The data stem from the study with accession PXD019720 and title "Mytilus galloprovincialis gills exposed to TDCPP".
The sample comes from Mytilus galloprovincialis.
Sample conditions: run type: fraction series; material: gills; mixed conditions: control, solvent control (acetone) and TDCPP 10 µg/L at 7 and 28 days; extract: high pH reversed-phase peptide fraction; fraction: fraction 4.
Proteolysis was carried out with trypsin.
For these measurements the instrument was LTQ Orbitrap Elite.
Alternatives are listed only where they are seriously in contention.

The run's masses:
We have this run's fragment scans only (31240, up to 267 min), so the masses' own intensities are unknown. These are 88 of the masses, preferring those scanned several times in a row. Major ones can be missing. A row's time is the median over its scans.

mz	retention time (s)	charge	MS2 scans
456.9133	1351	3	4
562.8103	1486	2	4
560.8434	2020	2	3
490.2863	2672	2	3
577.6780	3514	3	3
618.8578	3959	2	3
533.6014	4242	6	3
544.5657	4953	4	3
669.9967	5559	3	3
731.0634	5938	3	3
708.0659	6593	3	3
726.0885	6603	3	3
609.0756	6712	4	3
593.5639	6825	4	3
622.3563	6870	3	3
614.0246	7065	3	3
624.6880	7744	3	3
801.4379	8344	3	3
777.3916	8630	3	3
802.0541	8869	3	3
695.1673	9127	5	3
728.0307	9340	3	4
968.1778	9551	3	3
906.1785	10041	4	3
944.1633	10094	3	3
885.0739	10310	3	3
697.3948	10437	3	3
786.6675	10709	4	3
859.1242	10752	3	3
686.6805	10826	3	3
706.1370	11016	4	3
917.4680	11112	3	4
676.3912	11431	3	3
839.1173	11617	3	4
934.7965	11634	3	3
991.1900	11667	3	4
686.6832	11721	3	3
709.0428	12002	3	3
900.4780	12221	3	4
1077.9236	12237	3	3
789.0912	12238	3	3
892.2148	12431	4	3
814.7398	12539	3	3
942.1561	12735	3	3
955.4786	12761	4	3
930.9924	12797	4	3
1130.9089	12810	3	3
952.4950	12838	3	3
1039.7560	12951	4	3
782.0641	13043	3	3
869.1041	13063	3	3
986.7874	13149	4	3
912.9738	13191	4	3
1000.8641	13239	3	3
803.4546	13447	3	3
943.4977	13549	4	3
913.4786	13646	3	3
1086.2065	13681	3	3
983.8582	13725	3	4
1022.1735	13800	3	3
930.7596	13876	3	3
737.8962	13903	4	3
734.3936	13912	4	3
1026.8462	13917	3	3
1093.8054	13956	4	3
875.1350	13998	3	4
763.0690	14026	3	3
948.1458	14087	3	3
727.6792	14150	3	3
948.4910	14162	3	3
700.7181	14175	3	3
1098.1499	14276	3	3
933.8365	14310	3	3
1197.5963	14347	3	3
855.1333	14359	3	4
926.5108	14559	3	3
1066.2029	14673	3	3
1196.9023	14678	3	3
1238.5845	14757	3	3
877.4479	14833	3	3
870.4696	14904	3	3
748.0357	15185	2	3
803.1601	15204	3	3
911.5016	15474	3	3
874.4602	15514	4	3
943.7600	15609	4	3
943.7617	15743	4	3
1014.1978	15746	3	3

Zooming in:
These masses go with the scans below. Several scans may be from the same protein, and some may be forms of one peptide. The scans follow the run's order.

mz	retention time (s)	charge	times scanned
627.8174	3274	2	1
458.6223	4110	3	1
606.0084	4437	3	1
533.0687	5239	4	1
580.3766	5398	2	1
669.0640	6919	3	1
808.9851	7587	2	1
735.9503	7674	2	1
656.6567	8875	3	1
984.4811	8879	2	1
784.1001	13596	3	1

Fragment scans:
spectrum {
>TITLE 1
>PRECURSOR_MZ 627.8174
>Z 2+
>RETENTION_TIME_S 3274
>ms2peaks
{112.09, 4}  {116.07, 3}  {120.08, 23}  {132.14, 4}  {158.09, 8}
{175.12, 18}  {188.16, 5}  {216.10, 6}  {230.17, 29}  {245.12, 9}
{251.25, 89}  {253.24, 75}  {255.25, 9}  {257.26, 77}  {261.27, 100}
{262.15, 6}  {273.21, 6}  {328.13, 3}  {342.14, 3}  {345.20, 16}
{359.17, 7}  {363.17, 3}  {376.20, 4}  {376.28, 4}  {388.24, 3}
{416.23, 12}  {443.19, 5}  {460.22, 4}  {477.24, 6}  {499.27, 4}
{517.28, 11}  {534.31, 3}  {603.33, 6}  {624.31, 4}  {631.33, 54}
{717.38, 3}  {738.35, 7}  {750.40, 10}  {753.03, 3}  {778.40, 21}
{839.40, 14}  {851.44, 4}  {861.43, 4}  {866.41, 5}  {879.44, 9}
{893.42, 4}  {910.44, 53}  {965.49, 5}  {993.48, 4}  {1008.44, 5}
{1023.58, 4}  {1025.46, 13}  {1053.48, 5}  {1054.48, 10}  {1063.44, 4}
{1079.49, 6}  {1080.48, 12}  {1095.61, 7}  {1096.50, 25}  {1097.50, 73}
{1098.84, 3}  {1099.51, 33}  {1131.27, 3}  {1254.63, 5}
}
Identified fragments:
y1 175.12
y2 262.15
y3 376.20
y4 477.24
y5 624.31
y6 738.35
y7 839.40
y8 910.44
b1 345.20
b2 416.23
b3 517.28
b4 631.33
b5 778.40
b6 879.44
b7 993.48
y1-17 158.09
y2-17 245.12
y3-17 359.17
y4-17 460.22
y8-17 893.42
b3-18 499.27
b6-18 861.43
a2 388.24
a4 603.33
a5 750.40
a6 851.44
a7 965.49
parent 1254.63
int(TNF) 363.17
R-17 immonium 112.09
F immonium 120.08
cleaved tag 230.17
Best match: (+229.16)-DATNFTNSR - very high
Source protein: Dolichyl-diphosphooligosaccharide--protein glycosyltransferase subunit 1 (MGAL_10B066712, A0A8B6DCU4)

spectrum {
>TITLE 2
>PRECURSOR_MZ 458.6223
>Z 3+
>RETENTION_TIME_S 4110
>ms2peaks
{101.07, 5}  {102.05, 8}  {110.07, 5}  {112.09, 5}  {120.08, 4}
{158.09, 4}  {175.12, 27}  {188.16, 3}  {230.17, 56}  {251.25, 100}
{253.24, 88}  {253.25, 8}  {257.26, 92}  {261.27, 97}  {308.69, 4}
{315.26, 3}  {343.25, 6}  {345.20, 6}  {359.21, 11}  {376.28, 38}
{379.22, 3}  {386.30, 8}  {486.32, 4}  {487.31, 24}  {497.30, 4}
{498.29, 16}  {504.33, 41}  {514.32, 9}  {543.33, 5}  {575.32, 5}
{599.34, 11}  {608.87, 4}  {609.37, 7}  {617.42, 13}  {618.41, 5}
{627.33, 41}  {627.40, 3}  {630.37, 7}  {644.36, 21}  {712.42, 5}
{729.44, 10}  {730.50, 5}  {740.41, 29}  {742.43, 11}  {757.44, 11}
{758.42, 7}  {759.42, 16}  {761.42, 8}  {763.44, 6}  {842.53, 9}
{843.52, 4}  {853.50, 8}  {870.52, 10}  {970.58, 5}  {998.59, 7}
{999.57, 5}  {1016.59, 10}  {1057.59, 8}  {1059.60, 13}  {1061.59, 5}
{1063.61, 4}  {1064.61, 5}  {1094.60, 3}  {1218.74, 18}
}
Identified fragments:
y1 376.28
y2 504.33
y3 617.42
y4 730.50
b3 644.36
b4 757.44
b4^2 379.22
b5 870.52
b6 998.59
y2-18 486.32
y2-17 487.31
y6-18 970.58
b2-18 497.30
b2-17 498.29
b3-17 627.33
b4-17 740.41
b5-17 853.50
a4 729.44
a5 842.53
Q immonium 101.07
E immonium 102.05
R-17 immonium 112.09
cleaved tag 230.17
Best match: (+229.16)-REELLQK(+229.16) - very high
Source protein: Dolichyl-diphosphooligosaccharide--protein glycosyltransferase subunit 1 (MGAL_10B066712, A0A8B6DCU4)

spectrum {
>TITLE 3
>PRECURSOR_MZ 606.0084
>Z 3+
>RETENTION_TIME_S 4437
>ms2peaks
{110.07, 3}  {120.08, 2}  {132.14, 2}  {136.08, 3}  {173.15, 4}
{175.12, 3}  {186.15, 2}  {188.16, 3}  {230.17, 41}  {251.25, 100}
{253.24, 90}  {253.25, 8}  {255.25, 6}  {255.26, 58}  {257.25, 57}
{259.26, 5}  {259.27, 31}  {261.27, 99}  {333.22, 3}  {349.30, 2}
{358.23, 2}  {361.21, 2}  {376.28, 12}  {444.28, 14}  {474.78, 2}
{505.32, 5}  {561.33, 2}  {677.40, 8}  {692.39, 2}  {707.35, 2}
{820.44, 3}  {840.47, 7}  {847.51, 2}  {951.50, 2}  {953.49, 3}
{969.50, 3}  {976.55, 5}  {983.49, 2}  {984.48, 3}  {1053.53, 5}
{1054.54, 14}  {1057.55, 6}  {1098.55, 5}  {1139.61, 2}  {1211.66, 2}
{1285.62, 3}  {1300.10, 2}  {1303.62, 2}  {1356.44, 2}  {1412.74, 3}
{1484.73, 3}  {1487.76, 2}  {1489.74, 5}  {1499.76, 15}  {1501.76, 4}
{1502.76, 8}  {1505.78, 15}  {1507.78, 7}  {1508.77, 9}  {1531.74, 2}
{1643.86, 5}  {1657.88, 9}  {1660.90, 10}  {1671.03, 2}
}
Identified fragments:
y1 376.28
y2 505.32
y4 677.40
y5 840.47
y6 969.50
y7 1098.55
b1 361.21
b3 847.51
b4 976.55
b5 1139.61
y6-18 951.50
a1 333.22
Y immonium 136.08
cleaved tag 230.17
Best match: (+229.16)-MK(+229.16)EEYATEK(+229.16) - high
Source protein: WW domain-containing oxidoreductase (MGAL_10B022414, A0A8B6EIP0)

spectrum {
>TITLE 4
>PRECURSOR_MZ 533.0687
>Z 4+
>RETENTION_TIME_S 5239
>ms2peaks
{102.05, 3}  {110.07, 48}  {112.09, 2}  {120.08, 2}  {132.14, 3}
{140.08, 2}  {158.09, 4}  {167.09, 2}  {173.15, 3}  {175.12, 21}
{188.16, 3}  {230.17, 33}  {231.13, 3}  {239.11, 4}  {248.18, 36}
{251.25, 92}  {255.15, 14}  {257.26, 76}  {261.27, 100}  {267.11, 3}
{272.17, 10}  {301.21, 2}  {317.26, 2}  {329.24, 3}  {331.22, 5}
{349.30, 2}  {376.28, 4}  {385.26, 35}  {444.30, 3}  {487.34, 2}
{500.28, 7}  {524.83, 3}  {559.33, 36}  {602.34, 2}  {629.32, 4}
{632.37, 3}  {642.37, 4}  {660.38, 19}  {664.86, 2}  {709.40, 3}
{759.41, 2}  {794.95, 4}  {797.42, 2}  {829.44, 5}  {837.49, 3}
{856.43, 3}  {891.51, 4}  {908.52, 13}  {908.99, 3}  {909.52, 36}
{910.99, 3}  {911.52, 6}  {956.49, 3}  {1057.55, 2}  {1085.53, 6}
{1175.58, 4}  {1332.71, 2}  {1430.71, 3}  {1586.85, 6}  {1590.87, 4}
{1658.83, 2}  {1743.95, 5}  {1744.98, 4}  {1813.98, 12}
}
Identified fragments:
y1 175.12
y2 272.17
y3 385.26
y4 500.28
y5 629.32
b1 329.24
y1-17 158.09
y2-17 255.15
E immonium 102.05
R-17 immonium 112.09
cleaved tag 230.17
Best match: (+229.16)-VK(+229.16)DDK(+229.16)NLEDIPR - high
Source protein: 26S proteasome regulatory subunit N5 (MGAL_10B047561, A0A8B6H6R5)

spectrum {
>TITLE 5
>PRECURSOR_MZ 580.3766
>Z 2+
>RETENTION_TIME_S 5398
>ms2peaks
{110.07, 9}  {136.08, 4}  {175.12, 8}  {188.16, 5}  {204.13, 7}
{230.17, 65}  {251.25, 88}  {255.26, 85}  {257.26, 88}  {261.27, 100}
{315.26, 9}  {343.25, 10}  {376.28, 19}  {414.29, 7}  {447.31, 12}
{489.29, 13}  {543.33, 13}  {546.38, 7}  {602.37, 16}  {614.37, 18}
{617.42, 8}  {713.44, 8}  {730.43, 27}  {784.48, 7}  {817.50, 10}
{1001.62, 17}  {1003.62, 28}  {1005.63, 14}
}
Identified fragments:
y1 376.28
y2 447.31
y3 546.38
y4 617.42
y6 817.50
b1 343.25
b2 414.29
b3 543.33
b4 614.37
b5 713.44
b6 784.48
a1 315.26
cleaved tag 230.17
Best match: (+229.16)-LAEAVAK(+229.16) - high
Source protein: Superoxide dismutase (MGAL_10B019667, A0A8B6BVT6)

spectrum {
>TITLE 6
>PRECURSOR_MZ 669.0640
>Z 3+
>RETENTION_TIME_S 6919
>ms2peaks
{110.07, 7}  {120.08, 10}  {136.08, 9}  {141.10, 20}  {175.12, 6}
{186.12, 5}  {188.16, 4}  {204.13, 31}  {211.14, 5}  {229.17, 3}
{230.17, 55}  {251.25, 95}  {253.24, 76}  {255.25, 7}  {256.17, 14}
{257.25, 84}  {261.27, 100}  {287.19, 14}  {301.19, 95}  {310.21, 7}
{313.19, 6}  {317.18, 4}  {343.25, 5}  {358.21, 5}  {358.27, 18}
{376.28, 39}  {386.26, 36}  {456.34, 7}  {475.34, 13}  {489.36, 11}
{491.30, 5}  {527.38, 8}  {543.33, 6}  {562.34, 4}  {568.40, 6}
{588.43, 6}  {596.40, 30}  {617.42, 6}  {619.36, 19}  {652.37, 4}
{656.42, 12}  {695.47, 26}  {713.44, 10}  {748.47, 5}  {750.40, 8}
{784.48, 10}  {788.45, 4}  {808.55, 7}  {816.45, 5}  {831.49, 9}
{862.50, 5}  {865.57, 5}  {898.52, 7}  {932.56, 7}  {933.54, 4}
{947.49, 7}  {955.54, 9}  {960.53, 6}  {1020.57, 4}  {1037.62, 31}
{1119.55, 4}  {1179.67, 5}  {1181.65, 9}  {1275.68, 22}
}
Identified fragments:
y1 376.28
y2 489.36
y3 617.42
y6 932.56
b3 831.49
b4 960.53
b7 1275.68
y1-18 358.27
b9-17^2 750.40
cleaved tag 230.17
Best match: (+229.16)-K(+229.16)EDEISDLQLK(+229.16) - high
Source protein: Uncharacterized protein (MGAL_10B062921, A0A8B6F418)

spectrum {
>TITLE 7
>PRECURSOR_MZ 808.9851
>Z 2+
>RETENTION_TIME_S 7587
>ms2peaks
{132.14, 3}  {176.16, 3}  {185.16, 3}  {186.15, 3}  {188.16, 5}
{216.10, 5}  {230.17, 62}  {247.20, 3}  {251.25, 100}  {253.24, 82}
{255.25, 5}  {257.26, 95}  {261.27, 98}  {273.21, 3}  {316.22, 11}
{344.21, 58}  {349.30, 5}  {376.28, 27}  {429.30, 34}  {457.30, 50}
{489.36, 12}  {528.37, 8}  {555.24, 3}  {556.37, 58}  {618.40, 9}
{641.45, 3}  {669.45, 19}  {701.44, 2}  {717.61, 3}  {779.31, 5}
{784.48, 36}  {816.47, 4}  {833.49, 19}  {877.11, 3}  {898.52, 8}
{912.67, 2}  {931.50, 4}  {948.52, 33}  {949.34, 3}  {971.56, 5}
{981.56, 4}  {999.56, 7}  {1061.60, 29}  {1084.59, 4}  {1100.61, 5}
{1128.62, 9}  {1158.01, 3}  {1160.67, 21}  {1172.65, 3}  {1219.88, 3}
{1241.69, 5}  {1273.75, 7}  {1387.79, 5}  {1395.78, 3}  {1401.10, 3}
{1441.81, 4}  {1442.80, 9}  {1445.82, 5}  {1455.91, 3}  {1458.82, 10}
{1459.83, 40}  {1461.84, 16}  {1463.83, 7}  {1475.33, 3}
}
Identified fragments:
y1 376.28
y2 489.36
y3 618.40
y5 833.49
y6 948.52
y7 1061.60
y8 1160.67
y9 1273.75
b1 344.21
b2 457.30
b3 556.37
b4 669.45
b5 784.48
b6 898.52
b7 999.56
b8 1128.62
b9 1241.69
y4-18 701.44
y5-17 816.47
y6-17 931.50
b7-18 981.56
a1 316.22
a2 429.30
a3 528.37
a4 641.45
a8 1100.61
int(NT) 216.10
cleaved tag 230.17
Best match: (+229.16)-NIVIDNTELK(+229.16) - very high
Source protein: Adenylyl cyclase-associated protein (MGAL_10B040903, A0A8B6D2D4)

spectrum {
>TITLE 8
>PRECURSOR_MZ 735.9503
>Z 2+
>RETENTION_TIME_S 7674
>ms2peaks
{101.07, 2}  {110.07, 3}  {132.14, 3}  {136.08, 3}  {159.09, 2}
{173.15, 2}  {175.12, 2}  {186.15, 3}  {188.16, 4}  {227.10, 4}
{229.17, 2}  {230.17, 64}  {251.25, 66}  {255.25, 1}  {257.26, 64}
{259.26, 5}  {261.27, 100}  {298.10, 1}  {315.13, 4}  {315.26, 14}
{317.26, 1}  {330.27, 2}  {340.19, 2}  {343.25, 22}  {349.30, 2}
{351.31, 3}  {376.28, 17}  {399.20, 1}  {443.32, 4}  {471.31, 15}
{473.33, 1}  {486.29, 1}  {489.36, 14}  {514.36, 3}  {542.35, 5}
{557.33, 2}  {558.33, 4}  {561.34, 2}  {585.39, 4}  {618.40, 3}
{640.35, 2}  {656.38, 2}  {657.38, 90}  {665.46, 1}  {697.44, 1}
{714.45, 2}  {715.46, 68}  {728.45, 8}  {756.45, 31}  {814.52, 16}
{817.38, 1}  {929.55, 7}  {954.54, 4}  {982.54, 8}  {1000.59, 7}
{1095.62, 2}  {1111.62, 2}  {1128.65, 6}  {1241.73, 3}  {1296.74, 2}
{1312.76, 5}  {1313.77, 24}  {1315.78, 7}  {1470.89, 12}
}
Identified fragments:
y1 376.28
y2 489.36
y3 618.40
y4 715.46
y5 814.52
y6 929.55
y7 1000.59
y8 1128.65
b1 343.25
b2 471.31
b3 542.35
b4 657.38
b5 756.45
b7 982.54
b8 1095.62
y4-18 697.44
y8-17 1111.62
b4-17 640.35
a1 315.26
a2 443.32
a3 514.36
a5 728.45
a7 954.54
parent 1470.89
int(PE) 227.10
int(QAD) 315.13
int(PEL) 340.19
Q immonium 101.07
cleaved tag 230.17
Best match: (+229.16)-LQADVPELK(+229.16) - very high
Source protein: IST1 homolog (MGAL_10B034749, A0A8B6EWB6)

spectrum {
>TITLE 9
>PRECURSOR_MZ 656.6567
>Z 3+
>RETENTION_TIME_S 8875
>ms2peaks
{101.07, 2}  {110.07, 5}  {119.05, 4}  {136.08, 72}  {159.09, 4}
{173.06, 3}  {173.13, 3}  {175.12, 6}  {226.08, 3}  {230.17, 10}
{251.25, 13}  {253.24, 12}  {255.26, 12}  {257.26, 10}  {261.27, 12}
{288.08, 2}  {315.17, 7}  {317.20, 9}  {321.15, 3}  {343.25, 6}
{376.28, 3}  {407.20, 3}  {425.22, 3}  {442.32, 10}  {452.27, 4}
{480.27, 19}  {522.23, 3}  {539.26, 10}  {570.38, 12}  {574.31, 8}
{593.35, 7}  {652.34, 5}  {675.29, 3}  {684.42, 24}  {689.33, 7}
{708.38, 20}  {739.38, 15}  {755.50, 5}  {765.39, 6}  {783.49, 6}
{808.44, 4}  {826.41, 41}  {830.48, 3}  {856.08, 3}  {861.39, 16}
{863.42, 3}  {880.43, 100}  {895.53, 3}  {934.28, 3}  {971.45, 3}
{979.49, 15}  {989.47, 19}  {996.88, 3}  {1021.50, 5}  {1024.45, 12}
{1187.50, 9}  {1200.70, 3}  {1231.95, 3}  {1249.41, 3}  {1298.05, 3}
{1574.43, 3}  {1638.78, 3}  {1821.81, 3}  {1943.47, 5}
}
Identified fragments:
y1 175.12
y3 425.22
y4 539.26
y5 652.34
y6 739.38
y7 826.41
y8 989.47
b1 317.20
b2 480.27
b3 593.35
b4 708.38
b5 765.39
b6 880.43
b7 979.49
y2-17 321.15
y3-18 407.20
y4-17 522.23
a2 452.27
int(DG) 173.06
int(DGD) 288.08
int(SLN) 315.17
Y immonium 136.08
cleaved tag 230.17
Best match: (+229.16)-SYLDGDVYSSLNSYR - very high
Source protein: a variant or close relative of Mitochondria-eating protein (MGAL_10B062351, A0A8B6E895)
Another precursor seems to contribute: (+229.16)-IVQNVYYGDDWNVR (3+), giving b2 442.32, b3 570.38, y4 574.31, b4 684.42, y5 689.33, b5 783.49, y7 861.39, y8 1024.45

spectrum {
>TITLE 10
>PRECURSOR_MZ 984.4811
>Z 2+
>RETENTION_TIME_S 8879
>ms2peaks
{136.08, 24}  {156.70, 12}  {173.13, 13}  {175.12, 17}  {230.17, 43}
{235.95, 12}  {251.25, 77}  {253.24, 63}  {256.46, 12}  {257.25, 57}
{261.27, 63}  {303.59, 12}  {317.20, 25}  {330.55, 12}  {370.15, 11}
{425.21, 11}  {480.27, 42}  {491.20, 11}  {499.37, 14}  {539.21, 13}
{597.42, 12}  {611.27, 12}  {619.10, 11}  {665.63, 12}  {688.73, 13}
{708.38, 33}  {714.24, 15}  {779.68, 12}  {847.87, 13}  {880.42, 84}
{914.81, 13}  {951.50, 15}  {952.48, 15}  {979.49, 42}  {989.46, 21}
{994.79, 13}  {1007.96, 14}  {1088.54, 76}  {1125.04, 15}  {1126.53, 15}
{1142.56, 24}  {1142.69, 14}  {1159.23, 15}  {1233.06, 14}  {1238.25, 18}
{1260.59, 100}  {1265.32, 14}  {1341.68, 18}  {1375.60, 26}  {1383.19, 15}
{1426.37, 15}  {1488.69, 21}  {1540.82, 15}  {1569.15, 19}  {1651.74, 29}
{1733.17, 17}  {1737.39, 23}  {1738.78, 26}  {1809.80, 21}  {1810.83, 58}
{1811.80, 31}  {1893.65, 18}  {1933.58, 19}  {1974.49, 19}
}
The same neutral mass as scan 9, at another charge and at about the same time. The peaks in common include scan 9's b1, b2, b4, b6, b7, y1, y3 and y8.
Identified fragments:
y1 175.12
y3 425.21
y8 989.46
y9 1088.54
y11 1260.59
y12 1375.60
y13 1488.69
y14 1651.74
b1 317.20
b2 480.27
b4 708.38
b6 880.42
b7 979.49
b8 1142.56
a7 951.50
Y immonium 136.08
cleaved tag 230.17
Best match: (+229.16)-SYLDGDVYSSLNSYR - very high
Source protein: a variant or close relative of Mitochondria-eating protein (MGAL_10B062351, A0A8B6E895)

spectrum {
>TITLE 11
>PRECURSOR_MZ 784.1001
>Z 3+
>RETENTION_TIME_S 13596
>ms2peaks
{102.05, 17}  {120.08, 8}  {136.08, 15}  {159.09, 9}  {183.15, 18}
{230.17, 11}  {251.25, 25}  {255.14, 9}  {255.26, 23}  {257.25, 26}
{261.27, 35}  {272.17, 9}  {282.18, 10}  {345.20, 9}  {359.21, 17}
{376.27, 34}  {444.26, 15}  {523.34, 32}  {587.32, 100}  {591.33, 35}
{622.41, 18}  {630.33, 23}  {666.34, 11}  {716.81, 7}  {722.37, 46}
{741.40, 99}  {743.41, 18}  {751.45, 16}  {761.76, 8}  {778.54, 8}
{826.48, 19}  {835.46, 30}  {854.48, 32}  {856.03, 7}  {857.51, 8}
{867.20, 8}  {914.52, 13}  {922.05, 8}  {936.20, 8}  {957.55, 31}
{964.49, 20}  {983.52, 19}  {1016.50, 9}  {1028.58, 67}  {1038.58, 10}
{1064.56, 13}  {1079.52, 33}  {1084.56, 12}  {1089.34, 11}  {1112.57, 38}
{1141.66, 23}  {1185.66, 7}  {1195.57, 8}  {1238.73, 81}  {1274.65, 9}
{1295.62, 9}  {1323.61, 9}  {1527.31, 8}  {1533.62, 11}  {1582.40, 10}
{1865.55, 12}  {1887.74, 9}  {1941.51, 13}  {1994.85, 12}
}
Identified fragments:
y2 272.17
y4 444.26
y5 630.33
y6 743.41
y8 957.55
y9 1028.58
y10 1141.66
y11 1238.73
b1 359.21
b3 587.32
b5 741.40
b6 854.48
b7 983.52
b8 1112.57
y2-17 255.14
a6 826.48
a8 1084.56
int(PIA) 282.18
E immonium 102.05
W immonium 159.09
cleaved tag 230.17
Best match: (+229.16)-ELDPGLEEPIATLIWATPR - very high
Source protein: IST1 homolog (MGAL_10B034749, A0A8B6EWB6)

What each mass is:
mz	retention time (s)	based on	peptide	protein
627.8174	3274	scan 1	(+229.16)-DATNFTNSR	Dolichyl-diphosphooligosaccharide--protein glycosyltransferase subunit 1 (A0A8B6DCU4)
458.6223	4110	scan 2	(+229.16)-REELLQK(+229.16)	Dolichyl-diphosphooligosaccharide--protein glycosyltransferase subunit 1 (A0A8B6DCU4)
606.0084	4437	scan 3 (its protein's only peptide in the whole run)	(+229.16)-MK(+229.16)EEYATEK(+229.16)	WW domain-containing oxidoreductase (A0A8B6EIP0) (rests on one peptide)
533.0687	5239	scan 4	(+229.16)-VK(+229.16)DDK(+229.16)NLEDIPR	26S proteasome regulatory subunit N5 (A0A8B6H6R5)
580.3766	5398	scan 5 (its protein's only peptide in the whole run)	(+229.16)-LAEAVAK(+229.16)	Superoxide dismutase (A0A8B6BVT6) (rests on one peptide)
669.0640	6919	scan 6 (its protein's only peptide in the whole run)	(+229.16)-K(+229.16)EDEISDLQLK(+229.16)	Uncharacterized protein (A0A8B6F418) (rests on one peptide)
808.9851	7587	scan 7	(+229.16)-NIVIDNTELK(+229.16)	Adenylyl cyclase-associated protein (A0A8B6D2D4)
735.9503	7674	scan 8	(+229.16)-LQADVPELK(+229.16)	IST1 homolog (A0A8B6EWB6)
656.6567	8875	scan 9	(+229.16)-SYLDGDVYSSLNSYR	a variant or close relative of Mitochondria-eating protein (A0A8B6E895)
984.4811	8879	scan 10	(+229.16)-SYLDGDVYSSLNSYR	a variant or close relative of Mitochondria-eating protein (A0A8B6E895)
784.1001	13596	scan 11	(+229.16)-ELDPGLEEPIATLIWATPR	IST1 homolog (A0A8B6EWB6)

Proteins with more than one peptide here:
- Scans 1 and 2: 2 peptides of Dolichyl-diphosphooligosaccharide--protein glycosyltransferase subunit 1 (MGAL_10B066712, A0A8B6DCU4). These scans cover residues 204-212 and 289-295 of its 303 residues.
- Scans 8 and 11: 2 peptides of IST1 homolog (MGAL_10B034749, A0A8B6EWB6). These scans cover residues 91-118 of its 357 residues.